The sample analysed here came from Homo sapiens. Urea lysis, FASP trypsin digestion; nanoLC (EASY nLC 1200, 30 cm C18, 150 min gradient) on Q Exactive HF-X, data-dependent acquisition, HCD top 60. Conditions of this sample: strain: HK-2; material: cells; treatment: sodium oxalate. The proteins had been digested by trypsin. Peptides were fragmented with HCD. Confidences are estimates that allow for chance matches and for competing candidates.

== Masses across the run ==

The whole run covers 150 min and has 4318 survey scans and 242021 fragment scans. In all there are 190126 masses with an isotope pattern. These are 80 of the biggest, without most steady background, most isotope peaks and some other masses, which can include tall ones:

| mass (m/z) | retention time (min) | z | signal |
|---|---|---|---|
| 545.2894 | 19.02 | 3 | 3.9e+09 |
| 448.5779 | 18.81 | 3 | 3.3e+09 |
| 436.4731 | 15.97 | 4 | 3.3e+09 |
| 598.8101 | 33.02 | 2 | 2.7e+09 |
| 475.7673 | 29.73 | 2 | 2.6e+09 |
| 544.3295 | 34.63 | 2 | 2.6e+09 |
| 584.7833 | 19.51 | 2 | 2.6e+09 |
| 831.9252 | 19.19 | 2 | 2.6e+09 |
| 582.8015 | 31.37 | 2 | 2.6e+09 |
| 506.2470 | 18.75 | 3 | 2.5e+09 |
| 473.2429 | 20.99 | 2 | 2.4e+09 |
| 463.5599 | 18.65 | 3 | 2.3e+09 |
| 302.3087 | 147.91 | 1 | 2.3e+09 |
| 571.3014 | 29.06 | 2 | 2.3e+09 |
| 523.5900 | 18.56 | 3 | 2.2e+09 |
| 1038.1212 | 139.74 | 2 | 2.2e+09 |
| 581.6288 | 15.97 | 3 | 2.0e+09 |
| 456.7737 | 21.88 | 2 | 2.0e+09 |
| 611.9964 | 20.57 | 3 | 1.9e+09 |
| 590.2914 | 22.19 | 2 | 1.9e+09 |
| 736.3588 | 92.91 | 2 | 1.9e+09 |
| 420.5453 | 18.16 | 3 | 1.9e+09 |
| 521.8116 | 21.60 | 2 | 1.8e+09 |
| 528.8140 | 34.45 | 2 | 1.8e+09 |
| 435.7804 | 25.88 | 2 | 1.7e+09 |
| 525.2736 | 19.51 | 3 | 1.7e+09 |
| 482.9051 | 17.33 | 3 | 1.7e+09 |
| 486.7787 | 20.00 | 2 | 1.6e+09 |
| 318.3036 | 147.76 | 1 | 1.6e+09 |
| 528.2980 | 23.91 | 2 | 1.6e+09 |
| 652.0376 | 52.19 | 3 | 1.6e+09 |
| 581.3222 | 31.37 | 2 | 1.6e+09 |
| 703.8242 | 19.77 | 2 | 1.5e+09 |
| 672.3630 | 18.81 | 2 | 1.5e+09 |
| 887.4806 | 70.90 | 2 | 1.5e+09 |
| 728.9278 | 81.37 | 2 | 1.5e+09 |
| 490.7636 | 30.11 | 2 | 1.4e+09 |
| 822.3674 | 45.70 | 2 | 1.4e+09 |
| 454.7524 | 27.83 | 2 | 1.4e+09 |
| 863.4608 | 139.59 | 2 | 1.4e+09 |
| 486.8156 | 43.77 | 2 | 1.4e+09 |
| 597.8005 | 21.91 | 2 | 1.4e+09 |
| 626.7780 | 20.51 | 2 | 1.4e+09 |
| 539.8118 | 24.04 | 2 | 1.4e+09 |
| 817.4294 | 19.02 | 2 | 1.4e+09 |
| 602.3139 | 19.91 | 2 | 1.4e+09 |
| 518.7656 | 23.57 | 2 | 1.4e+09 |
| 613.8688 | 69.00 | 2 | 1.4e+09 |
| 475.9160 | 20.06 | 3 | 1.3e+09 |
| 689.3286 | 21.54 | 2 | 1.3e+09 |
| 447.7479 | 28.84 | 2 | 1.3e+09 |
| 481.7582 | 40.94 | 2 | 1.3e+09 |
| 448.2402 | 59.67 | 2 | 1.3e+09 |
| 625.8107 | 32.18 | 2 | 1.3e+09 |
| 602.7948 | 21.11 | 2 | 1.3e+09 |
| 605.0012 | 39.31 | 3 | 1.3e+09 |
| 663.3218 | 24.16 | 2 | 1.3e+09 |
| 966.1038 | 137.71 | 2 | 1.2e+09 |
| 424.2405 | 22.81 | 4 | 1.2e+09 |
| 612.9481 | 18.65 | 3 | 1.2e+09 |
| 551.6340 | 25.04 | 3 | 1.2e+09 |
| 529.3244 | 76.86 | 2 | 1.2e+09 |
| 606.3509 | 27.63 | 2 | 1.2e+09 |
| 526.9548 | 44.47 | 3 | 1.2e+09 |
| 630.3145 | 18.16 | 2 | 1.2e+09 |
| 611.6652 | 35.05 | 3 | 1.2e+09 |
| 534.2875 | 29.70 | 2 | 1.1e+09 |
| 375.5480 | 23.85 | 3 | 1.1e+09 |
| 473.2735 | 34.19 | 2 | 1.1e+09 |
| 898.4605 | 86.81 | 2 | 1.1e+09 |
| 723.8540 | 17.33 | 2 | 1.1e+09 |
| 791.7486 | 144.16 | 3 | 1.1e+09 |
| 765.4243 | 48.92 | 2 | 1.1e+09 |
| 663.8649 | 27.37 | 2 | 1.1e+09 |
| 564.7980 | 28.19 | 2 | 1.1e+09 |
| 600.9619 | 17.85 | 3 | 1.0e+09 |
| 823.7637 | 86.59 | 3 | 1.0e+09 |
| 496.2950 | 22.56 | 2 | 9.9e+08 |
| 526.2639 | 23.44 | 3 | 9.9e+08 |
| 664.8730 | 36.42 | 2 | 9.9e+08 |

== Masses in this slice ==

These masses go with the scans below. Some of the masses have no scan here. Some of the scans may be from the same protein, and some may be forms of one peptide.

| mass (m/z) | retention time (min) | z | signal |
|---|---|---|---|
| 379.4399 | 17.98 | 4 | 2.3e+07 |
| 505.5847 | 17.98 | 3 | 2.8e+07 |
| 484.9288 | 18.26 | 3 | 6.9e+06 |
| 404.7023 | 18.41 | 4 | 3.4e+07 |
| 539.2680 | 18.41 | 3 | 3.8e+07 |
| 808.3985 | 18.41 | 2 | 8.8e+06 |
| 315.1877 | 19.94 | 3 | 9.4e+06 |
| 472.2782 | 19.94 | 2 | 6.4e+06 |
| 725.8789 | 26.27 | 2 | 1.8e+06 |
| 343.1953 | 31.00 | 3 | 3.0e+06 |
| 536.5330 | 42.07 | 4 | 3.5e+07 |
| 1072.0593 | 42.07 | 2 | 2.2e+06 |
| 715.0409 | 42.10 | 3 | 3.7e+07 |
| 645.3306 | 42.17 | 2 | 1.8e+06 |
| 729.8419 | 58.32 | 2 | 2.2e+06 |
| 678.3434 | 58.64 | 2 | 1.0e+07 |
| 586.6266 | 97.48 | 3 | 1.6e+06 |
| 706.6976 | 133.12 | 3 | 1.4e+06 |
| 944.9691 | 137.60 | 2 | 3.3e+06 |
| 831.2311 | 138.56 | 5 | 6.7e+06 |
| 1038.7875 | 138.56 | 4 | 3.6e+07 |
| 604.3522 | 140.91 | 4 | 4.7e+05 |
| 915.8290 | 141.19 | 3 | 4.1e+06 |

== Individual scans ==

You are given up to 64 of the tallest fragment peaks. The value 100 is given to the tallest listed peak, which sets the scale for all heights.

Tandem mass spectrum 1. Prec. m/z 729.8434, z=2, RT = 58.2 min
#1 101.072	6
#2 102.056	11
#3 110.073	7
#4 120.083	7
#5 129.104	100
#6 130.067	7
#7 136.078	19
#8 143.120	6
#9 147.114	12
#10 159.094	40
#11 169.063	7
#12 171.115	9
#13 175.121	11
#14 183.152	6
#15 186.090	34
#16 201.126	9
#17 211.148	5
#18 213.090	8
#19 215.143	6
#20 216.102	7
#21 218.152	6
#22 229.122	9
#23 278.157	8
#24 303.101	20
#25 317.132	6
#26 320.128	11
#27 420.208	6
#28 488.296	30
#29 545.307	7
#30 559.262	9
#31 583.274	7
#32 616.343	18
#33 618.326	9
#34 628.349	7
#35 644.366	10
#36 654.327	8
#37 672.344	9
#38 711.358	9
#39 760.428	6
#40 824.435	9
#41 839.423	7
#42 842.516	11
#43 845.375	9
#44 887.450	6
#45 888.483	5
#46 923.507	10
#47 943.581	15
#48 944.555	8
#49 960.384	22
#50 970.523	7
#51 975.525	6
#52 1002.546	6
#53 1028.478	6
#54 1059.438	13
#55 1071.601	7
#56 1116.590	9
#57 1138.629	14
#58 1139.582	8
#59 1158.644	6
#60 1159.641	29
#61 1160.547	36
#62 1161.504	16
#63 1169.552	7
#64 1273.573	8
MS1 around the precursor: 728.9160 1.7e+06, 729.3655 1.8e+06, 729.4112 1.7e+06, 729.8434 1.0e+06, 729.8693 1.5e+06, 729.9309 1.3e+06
First choice: GQITVDMMYGGMR
Confidence: very strong, 99%
Interpreted peaks:
m/z 175.121: y1+
m/z 420.208: y4+
m/z 583.274: y5+
m/z 960.384: y8+
m/z 1059.438: y9+
m/z 1273.573: y11+
m/z 186.090: b2+
m/z 169.063: b2-NH3+
m/z 101.072: Q immonium
m/z 136.078: Y immonium

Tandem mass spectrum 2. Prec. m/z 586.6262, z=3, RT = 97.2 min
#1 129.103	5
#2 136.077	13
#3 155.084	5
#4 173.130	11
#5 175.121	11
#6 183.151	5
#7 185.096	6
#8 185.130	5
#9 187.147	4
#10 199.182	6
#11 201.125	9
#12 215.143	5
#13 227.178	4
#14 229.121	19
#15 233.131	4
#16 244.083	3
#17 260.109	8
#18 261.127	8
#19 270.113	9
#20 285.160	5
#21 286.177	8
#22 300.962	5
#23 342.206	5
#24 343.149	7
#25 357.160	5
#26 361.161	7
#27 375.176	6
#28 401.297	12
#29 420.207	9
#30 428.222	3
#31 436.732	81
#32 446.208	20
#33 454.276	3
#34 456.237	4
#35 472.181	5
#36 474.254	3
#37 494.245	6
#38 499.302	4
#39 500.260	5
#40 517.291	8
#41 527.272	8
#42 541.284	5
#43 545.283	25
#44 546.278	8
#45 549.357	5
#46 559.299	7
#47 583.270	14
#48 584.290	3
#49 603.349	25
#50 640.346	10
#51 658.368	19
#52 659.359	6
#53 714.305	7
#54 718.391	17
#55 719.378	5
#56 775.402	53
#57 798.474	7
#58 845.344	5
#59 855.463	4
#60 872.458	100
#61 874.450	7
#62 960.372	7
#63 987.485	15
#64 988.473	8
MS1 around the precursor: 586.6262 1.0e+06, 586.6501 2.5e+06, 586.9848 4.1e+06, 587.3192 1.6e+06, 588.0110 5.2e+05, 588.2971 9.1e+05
Compared with scan 1, this peptide measures about 299.18 Da heavier. The peaks in common include scan 1's y1+, y4+, y5+ and y8+.
First choice: TVVGQITVDMMYGGMR
Confidence: strong, 90%
Interpreted peaks:
m/z 175.121: y1+
m/z 420.207: y4+
m/z 583.270: y5+
m/z 714.305: y6+
m/z 845.344: y7+
m/z 960.372: y8+
m/z 201.125: b2+
m/z 798.474: b8+
m/z 472.181: y8-NH3++
m/z 173.130: a2+
m/z 136.077: Y immonium

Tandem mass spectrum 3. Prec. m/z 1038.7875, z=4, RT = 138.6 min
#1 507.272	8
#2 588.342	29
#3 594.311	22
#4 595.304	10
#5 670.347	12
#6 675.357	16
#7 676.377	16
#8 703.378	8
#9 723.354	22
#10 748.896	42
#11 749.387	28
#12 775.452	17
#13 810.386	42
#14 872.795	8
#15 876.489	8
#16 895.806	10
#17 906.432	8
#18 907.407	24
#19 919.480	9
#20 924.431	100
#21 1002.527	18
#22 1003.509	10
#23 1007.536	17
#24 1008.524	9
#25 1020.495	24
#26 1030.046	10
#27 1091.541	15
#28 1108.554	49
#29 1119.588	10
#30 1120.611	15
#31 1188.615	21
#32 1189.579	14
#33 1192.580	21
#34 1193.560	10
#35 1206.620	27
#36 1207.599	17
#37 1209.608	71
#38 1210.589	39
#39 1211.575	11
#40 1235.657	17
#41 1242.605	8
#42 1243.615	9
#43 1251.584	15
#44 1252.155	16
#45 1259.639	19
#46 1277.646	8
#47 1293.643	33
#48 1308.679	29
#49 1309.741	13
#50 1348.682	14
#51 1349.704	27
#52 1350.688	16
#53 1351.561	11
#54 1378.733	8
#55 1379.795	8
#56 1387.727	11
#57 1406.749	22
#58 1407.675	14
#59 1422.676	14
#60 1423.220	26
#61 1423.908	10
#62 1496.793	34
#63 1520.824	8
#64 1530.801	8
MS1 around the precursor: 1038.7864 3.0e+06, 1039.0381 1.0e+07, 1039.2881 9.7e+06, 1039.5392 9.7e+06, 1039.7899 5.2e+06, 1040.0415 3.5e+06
First choice: AALPSHVVTMLDNFPTNLHPMSQLSAAVTALNSESNFAR
Confidence: strong, 90%
Interpreted peaks:
m/z 507.272: y4+
m/z 594.311: y5+
m/z 723.354: y6+
m/z 810.386: y7+
m/z 924.431: y8+
m/z 1108.554: y10+
m/z 1209.608: y11+
m/z 1308.679: y12+
m/z 1192.580: y33+++
m/z 676.377: b7+
m/z 775.452: b8+
m/z 876.489: b9+
m/z 1007.536: b10+
m/z 1120.611: b11+
m/z 1235.657: b12+
m/z 1349.704: b13+
m/z 675.357: b13++
m/z 1496.793: b14+
m/z 748.896: b14++
m/z 1030.046: b19++
m/z 906.432: y8-H2O+
m/z 907.407: y8-NH3+
m/z 1020.495: y9-NH3+
m/z 1091.541: y10-NH3+
m/z 1242.605: b23-H2O++

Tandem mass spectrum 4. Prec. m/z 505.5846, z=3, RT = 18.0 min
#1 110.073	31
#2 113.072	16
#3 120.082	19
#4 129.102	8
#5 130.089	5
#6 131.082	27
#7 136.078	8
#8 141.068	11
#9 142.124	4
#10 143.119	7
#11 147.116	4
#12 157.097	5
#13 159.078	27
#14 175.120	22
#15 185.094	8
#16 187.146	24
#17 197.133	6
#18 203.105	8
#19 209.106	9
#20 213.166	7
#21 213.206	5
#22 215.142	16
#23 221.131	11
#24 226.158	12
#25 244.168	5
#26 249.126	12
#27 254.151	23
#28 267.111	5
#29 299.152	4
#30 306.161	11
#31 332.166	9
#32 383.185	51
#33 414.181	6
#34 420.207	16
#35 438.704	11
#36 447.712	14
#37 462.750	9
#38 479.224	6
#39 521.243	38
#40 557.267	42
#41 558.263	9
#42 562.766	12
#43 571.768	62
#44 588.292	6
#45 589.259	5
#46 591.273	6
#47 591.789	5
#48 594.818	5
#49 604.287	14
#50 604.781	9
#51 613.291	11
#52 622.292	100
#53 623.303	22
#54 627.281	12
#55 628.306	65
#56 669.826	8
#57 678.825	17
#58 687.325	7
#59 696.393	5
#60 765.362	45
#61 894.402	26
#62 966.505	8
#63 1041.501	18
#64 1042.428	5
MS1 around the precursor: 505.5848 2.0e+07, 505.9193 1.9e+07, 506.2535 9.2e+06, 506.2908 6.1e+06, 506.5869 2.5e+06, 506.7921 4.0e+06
First choice: GTITTFEHAHNMR
Confidence: very strong, 99%
Interpreted peaks:
m/z 175.120: y1+
m/z 306.161: y2+
m/z 420.207: y3+
m/z 557.267: y4+
m/z 628.306: y5+
m/z 765.362: y6+
m/z 383.185: y6++
m/z 894.402: y7+
m/z 447.712: y7++
m/z 521.243: y8++
m/z 571.768: y9++
m/z 622.292: y10++
m/z 678.825: y11++
m/z 159.078: b2+
m/z 438.704: y7-H2O++
m/z 562.766: y9-H2O++
m/z 613.291: y10-H2O++
m/z 669.826: y11-H2O++
m/z 141.068: b2-H2O+
m/z 254.151: b3-H2O+
m/z 131.082: a2+
m/z 244.168: a3+
m/z 185.094: internal-TT-H2O
m/z 187.146: internal-TI-CO
m/z 203.105: internal-TT
m/z 209.106: internal-HA
m/z 215.142: internal-TI
m/z 221.131: internal-TF-CO
m/z 249.126: internal-TF
m/z 267.111: internal-EH
m/z 414.181: internal-FEH
m/z 110.073: H immonium
m/z 120.082: F immonium

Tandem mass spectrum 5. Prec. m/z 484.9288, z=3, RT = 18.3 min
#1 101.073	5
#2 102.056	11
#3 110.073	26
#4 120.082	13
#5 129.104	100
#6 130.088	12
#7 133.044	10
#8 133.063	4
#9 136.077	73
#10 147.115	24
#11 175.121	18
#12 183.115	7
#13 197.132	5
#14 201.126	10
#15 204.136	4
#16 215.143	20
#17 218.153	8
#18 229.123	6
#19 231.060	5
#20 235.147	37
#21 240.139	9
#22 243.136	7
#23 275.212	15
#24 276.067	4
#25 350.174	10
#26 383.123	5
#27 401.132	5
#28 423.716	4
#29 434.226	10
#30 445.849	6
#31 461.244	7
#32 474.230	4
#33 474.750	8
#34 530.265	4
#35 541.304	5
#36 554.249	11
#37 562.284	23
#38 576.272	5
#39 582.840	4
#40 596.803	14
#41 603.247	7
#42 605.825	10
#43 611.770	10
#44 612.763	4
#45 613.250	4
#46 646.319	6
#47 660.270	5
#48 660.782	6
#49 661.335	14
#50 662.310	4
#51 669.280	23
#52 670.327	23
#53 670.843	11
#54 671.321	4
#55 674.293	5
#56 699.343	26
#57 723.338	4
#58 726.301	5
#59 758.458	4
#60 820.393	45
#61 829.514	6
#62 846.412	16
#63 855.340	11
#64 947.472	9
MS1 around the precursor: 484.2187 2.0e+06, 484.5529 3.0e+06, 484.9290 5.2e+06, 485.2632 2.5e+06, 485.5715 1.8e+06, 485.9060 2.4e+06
First choice: LEEDHAC[+57.0215]IPIKK
Confidence: very strong, 99%
Interpreted peaks:
m/z 147.115: y1+
m/z 275.212: y2+
m/z 758.458: y6+
m/z 829.514: y7+
m/z 541.304: y9++
m/z 605.825: y10++
m/z 243.136: b2+
m/z 855.340: b7+
m/z 129.104: y1-H2O+
m/z 130.088: y1-NH3+
m/z 661.335: y11-H2O++
m/z 215.143: a2+
m/z 102.056: E immonium
m/z 110.073: H immonium
m/z 133.044: C(cam) immonium

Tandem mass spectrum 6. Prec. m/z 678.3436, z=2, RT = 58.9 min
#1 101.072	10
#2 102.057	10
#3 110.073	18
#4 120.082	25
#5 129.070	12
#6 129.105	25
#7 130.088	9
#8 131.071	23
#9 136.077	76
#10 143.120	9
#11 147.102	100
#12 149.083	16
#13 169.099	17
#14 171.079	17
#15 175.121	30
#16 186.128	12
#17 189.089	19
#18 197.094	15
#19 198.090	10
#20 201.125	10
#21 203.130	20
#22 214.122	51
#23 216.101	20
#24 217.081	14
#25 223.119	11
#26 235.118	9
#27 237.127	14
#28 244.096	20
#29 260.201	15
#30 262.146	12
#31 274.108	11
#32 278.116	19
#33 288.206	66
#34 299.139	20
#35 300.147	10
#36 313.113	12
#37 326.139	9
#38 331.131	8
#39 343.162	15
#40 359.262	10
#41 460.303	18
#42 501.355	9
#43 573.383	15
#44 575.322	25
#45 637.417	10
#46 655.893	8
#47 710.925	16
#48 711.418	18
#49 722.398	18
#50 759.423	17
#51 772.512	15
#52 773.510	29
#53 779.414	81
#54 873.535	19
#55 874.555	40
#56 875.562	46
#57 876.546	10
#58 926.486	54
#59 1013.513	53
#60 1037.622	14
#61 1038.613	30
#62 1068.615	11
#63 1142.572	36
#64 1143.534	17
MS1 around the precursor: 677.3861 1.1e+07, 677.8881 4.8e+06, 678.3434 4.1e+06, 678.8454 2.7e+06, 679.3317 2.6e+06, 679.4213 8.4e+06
First choice: VNESFGFTADLR
Confidence: very strong, 99%
Interpreted peaks:
m/z 175.121: y1+
m/z 288.206: y2+
m/z 575.322: y5+
m/z 722.398: y6+
m/z 779.414: y7+
m/z 926.486: y8+
m/z 1013.513: y9+
m/z 1142.572: y10+
m/z 214.122: b2+
m/z 343.162: b3+
m/z 197.094: b2-NH3+
m/z 326.139: b3-NH3+
m/z 186.128: a2+
m/z 331.131: internal-NES
m/z 102.057: E immonium
m/z 120.082: F immonium

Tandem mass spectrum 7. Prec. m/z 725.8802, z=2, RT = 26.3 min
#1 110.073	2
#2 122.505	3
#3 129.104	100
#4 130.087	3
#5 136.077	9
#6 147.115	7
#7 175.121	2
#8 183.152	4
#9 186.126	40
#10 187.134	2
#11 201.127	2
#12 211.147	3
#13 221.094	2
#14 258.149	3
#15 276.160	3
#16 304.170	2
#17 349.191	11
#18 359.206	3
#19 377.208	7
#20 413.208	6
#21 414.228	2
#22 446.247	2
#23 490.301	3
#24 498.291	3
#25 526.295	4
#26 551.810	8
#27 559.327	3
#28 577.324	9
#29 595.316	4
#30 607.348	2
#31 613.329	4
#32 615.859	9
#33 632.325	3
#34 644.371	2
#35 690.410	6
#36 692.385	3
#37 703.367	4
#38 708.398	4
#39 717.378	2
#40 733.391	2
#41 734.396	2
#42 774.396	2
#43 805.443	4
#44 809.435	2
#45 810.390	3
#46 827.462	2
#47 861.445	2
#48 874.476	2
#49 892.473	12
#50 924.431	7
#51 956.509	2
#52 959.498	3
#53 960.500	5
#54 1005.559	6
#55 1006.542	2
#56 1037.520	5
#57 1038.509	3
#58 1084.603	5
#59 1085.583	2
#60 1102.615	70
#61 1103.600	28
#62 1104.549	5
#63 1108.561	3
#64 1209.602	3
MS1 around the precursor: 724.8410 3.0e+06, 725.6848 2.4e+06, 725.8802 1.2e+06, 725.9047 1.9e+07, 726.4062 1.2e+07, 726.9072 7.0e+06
Against scan 3, the neutral mass is about 2701.38 Da lighter. Recurring here: scan 3's y7+, y8+, y10+ and y11+.
First choice: AAVTALNSESNFAR
Confidence: weak, 55%
Interpreted peaks:
m/z 175.121: y1+
m/z 810.390: y7+
m/z 924.431: y8+
m/z 1037.520: y9+
m/z 1108.561: y10+
m/z 1209.602: y11+
m/z 717.378: prec-NH3++

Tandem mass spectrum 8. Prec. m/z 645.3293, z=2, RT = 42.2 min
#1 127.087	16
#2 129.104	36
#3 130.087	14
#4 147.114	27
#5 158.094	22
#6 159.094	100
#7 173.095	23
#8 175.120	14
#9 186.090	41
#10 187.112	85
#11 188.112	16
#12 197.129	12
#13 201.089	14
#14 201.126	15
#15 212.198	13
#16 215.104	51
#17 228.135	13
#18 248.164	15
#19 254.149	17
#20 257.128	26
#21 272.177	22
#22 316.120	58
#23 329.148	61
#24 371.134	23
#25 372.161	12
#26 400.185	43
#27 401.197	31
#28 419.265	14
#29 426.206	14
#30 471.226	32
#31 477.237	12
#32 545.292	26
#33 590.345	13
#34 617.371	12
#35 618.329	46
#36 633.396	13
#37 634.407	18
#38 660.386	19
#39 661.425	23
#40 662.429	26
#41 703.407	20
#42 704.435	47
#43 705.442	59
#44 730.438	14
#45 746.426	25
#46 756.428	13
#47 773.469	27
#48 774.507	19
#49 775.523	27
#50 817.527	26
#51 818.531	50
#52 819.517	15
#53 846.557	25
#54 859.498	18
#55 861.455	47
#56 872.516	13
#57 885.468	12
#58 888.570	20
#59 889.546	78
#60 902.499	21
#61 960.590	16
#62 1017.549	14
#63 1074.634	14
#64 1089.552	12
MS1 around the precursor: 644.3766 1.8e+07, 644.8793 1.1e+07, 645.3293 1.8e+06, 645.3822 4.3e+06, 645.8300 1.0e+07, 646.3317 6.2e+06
First choice: AEDIDKGEVSAR
Confidence: strong, 90%
Interpreted peaks:
m/z 175.120: y1+
m/z 618.329: y6+
m/z 746.426: y7+
m/z 861.455: y8+
m/z 545.292: y10++
m/z 201.089: b2+
m/z 316.120: b3+
m/z 158.094: y1-NH3+
m/z 173.095: a2+

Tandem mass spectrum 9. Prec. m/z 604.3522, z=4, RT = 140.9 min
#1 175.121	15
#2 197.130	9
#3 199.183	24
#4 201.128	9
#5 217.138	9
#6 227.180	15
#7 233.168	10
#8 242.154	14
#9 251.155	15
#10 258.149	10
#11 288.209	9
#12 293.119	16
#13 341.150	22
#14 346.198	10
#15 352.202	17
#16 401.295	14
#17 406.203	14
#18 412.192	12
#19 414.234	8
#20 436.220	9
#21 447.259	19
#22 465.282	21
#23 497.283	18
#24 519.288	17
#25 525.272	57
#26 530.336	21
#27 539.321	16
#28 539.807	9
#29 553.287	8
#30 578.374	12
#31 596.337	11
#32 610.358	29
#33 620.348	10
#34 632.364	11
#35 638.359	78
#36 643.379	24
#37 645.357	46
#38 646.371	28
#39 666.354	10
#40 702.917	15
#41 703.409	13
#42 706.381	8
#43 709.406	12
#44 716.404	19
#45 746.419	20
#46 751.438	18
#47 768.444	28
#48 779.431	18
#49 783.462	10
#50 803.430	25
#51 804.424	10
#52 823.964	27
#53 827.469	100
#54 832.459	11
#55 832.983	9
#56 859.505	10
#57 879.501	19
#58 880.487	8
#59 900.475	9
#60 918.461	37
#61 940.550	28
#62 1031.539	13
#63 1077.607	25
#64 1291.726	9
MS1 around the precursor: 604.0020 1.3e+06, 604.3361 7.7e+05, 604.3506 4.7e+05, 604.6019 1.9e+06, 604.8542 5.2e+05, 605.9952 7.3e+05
First choice: LPAGDALLQMITIHLPSPVTAQK
Confidence: very strong, 99%
Interpreted peaks:
m/z 447.259: y4+
m/z 643.379: y6+
m/z 827.469: y8+
m/z 414.234: y8++
m/z 940.550: y9+
m/z 1077.607: y10+
m/z 1291.726: y12+
m/z 646.371: y12++
m/z 702.917: y13++
m/z 768.444: y14++
m/z 832.459: y15++
m/z 525.272: b6+
m/z 638.359: b7+
m/z 751.438: b8+
m/z 879.501: b9+
m/z 258.149: y2-NH3+
m/z 823.964: y15-NH3++
m/z 880.487: y16-NH3++
m/z 436.220: b5-H2O+
m/z 620.348: b7-H2O+
m/z 610.358: a7+
m/z 197.130: internal-PV
m/z 352.202: internal-TIH
m/z 465.282: internal-ITIH

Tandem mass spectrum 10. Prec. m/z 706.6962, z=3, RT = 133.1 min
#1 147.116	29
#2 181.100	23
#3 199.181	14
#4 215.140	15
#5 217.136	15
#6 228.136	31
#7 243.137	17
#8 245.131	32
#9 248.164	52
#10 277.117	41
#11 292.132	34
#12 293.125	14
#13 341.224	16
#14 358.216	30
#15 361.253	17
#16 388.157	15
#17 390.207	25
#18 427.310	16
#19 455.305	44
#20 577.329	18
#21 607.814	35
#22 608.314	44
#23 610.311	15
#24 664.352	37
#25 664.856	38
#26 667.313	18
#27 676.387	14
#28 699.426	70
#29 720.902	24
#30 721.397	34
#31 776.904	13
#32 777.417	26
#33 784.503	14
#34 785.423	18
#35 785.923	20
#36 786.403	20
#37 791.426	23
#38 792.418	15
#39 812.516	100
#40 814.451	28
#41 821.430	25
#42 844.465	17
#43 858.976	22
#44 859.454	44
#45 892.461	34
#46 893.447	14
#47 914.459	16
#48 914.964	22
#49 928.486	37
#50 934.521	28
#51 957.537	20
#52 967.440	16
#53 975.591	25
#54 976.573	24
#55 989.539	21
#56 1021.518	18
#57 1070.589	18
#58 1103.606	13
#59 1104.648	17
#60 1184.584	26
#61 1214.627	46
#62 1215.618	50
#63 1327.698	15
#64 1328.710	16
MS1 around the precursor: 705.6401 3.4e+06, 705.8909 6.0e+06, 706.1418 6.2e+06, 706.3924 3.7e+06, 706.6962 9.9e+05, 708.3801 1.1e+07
First choice: TKYWELIYEDSMDLIAK
Confidence: strong, 90%
Interpreted peaks:
m/z 147.116: y1+
m/z 892.461: y8+
m/z 821.430: b6+
m/z 934.521: b7+

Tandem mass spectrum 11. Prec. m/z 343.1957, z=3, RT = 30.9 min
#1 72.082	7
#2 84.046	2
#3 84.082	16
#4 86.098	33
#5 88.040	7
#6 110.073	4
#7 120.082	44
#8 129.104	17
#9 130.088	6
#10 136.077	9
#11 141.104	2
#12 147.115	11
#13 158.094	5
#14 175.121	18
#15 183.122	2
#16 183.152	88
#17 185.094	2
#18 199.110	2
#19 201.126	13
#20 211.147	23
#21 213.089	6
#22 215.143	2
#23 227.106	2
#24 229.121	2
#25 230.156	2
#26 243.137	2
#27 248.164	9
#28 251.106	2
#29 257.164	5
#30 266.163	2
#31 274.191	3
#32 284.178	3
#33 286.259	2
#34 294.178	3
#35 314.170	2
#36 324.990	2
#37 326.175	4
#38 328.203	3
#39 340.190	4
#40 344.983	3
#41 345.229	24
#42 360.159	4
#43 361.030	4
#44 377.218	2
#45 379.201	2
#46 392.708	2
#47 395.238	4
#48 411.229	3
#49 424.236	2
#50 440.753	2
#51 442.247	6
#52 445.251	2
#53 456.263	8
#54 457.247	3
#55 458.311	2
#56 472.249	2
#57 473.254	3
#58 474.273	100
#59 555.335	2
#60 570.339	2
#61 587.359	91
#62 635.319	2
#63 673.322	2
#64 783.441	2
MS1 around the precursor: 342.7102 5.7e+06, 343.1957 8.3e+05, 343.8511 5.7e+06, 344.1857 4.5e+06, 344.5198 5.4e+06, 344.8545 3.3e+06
First choice: FPDIIGTHK
Confidence: strong, 95%
Interpreted peaks:
m/z 147.115: y1+
m/z 284.178: y2+
m/z 442.247: y4+
m/z 555.335: y5+
m/z 783.441: y7+
m/z 440.753: y8++
m/z 360.159: b3+
m/z 129.104: y1-H2O+
m/z 130.088: y1-NH3+
m/z 266.163: y2-H2O+
m/z 424.236: y4-H2O+
m/z 84.082: K-NH3 immonium
m/z 86.098: L/I immonium
m/z 88.040: D immonium
m/z 110.073: H immonium
m/z 120.082: F immonium

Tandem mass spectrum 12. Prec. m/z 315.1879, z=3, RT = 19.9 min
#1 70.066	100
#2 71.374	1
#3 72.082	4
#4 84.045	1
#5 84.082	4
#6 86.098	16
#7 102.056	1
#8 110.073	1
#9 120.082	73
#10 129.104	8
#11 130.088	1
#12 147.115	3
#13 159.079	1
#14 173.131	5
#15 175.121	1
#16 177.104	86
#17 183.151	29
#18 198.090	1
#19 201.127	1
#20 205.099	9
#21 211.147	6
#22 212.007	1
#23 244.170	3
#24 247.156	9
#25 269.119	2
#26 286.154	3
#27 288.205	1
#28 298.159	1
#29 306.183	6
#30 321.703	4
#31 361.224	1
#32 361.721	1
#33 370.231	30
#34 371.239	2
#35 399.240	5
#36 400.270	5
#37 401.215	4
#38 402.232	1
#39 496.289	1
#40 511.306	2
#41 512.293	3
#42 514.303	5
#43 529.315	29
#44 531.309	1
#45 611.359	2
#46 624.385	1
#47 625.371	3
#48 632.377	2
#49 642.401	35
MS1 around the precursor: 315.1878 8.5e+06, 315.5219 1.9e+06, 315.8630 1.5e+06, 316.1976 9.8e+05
First choice: GFPLERPK
Confidence: very strong, 99%
Interpreted peaks:
m/z 147.115: y1+
m/z 244.170: y2+
m/z 400.270: y3+
m/z 529.315: y4+
m/z 642.401: y5+
m/z 321.703: y5++
m/z 370.231: y6++
m/z 247.156: y6+++
m/z 205.099: b2+
m/z 129.104: y1-H2O+
m/z 130.088: y1-NH3+
m/z 511.306: y4-H2O+
m/z 512.293: y4-NH3+
m/z 624.385: y5-H2O+
m/z 625.371: y5-NH3+
m/z 361.224: y6-H2O++
m/z 361.721: y6-NH3++
m/z 177.104: a2+
m/z 183.151: internal-PL-CO
m/z 211.147: internal-PL
m/z 286.154: internal-ER
m/z 399.240: internal-LER
m/z 70.066: P immonium
m/z 84.045: E-H2O immonium
m/z 84.082: K-NH3 immonium
m/z 86.098: L/I immonium
m/z 102.056: E immonium
m/z 120.082: F immonium

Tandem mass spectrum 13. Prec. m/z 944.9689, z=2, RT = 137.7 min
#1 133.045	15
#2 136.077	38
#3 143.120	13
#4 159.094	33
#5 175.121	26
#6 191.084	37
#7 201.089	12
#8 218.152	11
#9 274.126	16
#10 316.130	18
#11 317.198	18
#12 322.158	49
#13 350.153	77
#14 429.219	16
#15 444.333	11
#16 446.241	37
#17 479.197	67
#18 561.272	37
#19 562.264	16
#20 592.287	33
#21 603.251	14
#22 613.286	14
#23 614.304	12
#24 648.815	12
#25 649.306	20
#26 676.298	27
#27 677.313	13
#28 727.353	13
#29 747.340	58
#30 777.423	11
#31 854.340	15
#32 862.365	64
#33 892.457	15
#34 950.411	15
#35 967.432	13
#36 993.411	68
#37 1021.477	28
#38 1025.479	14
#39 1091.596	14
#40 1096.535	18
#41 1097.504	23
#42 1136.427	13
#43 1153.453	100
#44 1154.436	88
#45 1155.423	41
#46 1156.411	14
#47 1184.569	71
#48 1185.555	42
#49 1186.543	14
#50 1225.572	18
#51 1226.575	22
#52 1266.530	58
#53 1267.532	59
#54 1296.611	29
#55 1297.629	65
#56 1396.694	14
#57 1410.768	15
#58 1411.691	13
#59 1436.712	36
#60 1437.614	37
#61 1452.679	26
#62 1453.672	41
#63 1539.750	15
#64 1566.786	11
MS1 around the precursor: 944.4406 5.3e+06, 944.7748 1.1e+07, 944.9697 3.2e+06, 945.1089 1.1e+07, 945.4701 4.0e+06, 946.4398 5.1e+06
First choice: YWELIYEDSMDLIAK
Confidence: very strong, 99%
Interpreted peaks:
m/z 218.152: y2+
m/z 777.423: y7+
m/z 892.457: y8+
m/z 1021.477: y9+
m/z 1184.569: y10+
m/z 1297.629: y11+
m/z 1539.750: y13+
m/z 350.153: b2+
m/z 479.197: b3+
m/z 592.287: b4+
m/z 322.158: a2+
m/z 429.219: internal-WEL
m/z 136.077: Y immonium
m/z 159.094: W immonium

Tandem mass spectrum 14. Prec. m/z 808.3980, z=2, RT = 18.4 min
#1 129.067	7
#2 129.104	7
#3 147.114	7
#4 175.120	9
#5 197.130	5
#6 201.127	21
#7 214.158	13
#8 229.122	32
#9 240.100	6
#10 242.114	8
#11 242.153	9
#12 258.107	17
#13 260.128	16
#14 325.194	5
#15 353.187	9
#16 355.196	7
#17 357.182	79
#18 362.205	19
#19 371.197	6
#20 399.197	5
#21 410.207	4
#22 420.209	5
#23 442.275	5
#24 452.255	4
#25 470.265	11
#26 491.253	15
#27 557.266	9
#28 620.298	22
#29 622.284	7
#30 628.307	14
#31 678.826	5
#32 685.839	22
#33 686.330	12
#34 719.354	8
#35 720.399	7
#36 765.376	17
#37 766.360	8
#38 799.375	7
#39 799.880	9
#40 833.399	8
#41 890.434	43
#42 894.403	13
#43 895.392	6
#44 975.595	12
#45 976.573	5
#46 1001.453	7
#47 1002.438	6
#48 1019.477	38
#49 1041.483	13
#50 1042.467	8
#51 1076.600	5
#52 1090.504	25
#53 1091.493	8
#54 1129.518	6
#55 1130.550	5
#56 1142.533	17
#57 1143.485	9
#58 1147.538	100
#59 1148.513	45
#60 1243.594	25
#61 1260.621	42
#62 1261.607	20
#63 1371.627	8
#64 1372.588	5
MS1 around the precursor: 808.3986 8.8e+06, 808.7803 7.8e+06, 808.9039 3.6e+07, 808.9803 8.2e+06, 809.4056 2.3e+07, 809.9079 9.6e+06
Against scan 4, this peptide measures about 101.05 Da heavier. Recurring here: that scan's y1+, y3+, y4+, y5+, y6+, y7+, y10++ and y11++. Shifted by that mass: that scan's b2+ to 260.128 (b3+ here).
First choice: TGTITTFEHAHNMR
Confidence: very strong, 99%
Interpreted peaks:
m/z 175.120: y1+
m/z 420.209: y3+
m/z 557.266: y4+
m/z 628.307: y5+
m/z 765.376: y6+
m/z 894.403: y7+
m/z 1041.483: y8+
m/z 1142.533: y9+
m/z 1243.594: y10+
m/z 622.284: y10++
m/z 678.826: y11++
m/z 260.128: b3+
m/z 242.114: b3-H2O+
m/z 355.196: b4-H2O+
m/z 833.399: b8-H2O+
m/z 799.375: prec-H2O++
m/z 799.880: prec-NH3++

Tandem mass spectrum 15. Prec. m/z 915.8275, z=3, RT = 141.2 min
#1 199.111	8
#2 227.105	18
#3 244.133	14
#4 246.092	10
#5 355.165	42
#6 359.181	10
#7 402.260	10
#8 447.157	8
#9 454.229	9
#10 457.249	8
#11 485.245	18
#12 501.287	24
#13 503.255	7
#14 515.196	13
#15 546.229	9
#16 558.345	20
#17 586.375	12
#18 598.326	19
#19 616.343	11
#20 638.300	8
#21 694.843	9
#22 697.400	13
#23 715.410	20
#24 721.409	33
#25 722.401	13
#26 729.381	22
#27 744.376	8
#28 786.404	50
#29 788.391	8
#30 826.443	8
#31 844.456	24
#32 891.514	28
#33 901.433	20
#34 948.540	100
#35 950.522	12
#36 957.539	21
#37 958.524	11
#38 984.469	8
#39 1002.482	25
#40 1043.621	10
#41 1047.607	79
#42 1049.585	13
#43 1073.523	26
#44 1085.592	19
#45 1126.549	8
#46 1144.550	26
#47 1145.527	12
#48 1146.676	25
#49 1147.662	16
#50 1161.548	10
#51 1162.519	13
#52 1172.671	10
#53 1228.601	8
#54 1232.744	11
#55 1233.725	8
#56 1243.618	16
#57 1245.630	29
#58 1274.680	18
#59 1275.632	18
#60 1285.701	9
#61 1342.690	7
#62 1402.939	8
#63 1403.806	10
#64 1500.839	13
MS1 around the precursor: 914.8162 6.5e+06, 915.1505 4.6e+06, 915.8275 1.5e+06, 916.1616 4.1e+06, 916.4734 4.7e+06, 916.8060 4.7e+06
First choice: EPIYLVEIQC[+57.0215]PEQVVGGIYGVLNR
Confidence: very strong, 99%
Interpreted peaks:
m/z 558.345: y5+
m/z 721.409: y6+
m/z 891.514: y8+
m/z 948.540: y9+
m/z 1047.607: y10+
m/z 1146.676: y11+
m/z 1500.839: y14+
m/z 227.105: b2+
m/z 503.255: b4+
m/z 616.343: b5+
m/z 715.410: b6+
m/z 844.456: b7+
m/z 957.539: b8+
m/z 1085.592: b9+
m/z 1245.630: b10+
m/z 1342.690: b11+
m/z 485.245: b4-H2O+
m/z 598.326: b5-H2O+
m/z 697.400: b6-H2O+
m/z 826.443: b7-H2O+
m/z 1228.601: b10-NH3+
m/z 199.111: a2+
m/z 355.165: internal-PEQ
m/z 515.196: internal-QC[+57.0215]PE

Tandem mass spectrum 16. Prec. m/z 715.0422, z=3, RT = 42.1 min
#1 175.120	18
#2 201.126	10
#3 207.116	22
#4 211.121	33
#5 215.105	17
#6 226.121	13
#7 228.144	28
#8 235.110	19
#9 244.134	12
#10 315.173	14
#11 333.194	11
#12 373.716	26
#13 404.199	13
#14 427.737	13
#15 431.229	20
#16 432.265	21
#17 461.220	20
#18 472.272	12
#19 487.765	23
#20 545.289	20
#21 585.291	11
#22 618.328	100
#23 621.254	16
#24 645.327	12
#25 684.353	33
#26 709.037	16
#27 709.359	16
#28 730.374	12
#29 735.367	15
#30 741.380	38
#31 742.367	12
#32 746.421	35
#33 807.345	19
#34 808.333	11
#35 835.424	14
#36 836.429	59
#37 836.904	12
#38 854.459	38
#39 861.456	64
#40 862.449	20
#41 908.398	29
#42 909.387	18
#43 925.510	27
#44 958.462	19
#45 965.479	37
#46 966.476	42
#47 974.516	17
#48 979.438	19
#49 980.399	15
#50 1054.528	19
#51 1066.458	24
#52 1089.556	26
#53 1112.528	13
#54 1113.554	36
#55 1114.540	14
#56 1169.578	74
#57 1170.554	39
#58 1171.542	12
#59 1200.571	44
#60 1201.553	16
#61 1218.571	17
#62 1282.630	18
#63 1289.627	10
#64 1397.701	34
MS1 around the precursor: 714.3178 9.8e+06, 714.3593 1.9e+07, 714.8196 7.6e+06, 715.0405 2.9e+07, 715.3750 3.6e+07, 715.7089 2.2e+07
Relative to scan 8, this peptide measures about 853.46 Da heavier. Recurring here: scan 8's y1+, y6+, y7+, y8+ and y10++. Shifted by that mass: scan 8's b2+ to 1054.528 (b10+ here), b3+ to 1169.578 (b11+ here).
First choice: ARPFPDGLAEDIDKGEVSAR
Confidence: very strong, 99%
Interpreted peaks:
m/z 175.120: y1+
m/z 333.194: y3+
m/z 432.265: y4+
m/z 618.328: y6+
m/z 746.421: y7+
m/z 373.716: y7++
m/z 861.456: y8+
m/z 431.229: y8++
m/z 974.516: y9+
m/z 487.765: y9++
m/z 1089.556: y10+
m/z 545.289: y10++
m/z 1289.627: y12+
m/z 645.327: y12++
m/z 730.374: y14++
m/z 836.429: y16++
m/z 958.462: y18++
m/z 228.144: b2+
m/z 472.272: b4+
m/z 684.353: b6+
m/z 741.380: b7+
m/z 854.459: b8+
m/z 427.737: b8++
m/z 925.510: b9+
m/z 1054.528: b10+
m/z 1169.578: b11+
m/z 585.291: b11++
m/z 1282.630: b12+
m/z 1397.701: b13+
m/z 315.173: y3-H2O+
m/z 1200.571: y11-H2O+
m/z 1201.553: y11-NH3+
m/z 211.121: b2-NH3+
m/z 709.037: prec-H2O+++
m/z 709.359: prec-NH3+++

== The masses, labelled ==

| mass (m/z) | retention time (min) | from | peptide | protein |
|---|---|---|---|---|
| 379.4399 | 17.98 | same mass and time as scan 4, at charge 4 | GTITTFEHAHNMR | EEF2 |
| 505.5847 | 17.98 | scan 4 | GTITTFEHAHNMR | EEF2 |
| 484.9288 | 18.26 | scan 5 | LEEDHAC[+57.0215]IPIKK | EEF2 |
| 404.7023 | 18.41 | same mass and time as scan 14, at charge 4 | TGTITTFEHAHNMR | EEF2 |
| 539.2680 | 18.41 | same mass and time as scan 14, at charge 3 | TGTITTFEHAHNMR | EEF2 |
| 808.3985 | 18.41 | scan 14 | TGTITTFEHAHNMR | EEF2 |
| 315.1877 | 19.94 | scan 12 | GFPLERPK | CS |
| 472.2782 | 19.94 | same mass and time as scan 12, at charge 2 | GFPLERPK | CS |
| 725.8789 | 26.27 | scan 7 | AAVTALNSESNFAR (uncertain) | CS, if the peptide is right |
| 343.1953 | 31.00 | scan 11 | FPDIIGTHK | SNX9 |
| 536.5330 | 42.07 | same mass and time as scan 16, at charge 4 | ARPFPDGLAEDIDKGEVSAR | EEF2 |
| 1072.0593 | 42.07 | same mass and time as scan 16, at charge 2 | ARPFPDGLAEDIDKGEVSAR | EEF2 |
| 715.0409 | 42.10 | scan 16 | ARPFPDGLAEDIDKGEVSAR | EEF2 |
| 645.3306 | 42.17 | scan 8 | AEDIDKGEVSAR | EEF2 |
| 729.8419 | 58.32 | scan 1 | GQITVDMMYGGMR | CS |
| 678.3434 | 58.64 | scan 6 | VNESFGFTADLR | EEF2 |
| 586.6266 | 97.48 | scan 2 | TVVGQITVDMMYGGMR | CS |
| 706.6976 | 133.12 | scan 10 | TKYWELIYEDSMDLIAK | CS |
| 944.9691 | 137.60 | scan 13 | YWELIYEDSMDLIAK | CS |
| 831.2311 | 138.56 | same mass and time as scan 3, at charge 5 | AALPSHVVTMLDNFPTNLHPMSQLSAAVTALNSESNFAR | CS |
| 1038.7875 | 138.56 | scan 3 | AALPSHVVTMLDNFPTNLHPMSQLSAAVTALNSESNFAR | CS |
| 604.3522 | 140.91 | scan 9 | LPAGDALLQMITIHLPSPVTAQK | EEF2 |
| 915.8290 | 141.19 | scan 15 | EPIYLVEIQC[+57.0215]PEQVVGGIYGVLNR | EEF2 |

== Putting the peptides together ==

- Scans 1, 2, 3, 10, 12 and 13: 6 peptides of Citrate synthase, mitochondrial (CS, O75390). These scans cover residues 58-73, 145-183, 192-208 and 443-450 of its 466 residues. Scan 7 may belong here too.
- Scans 4, 5, 6, 8, 9, 14, 15 and 16: 8 peptides of Elongation factor 2 (EEF2, P13639). These scans cover residues 344-366, 482-495, 561-572, 606-625, 742-765 and 790-801 of its 858 residues.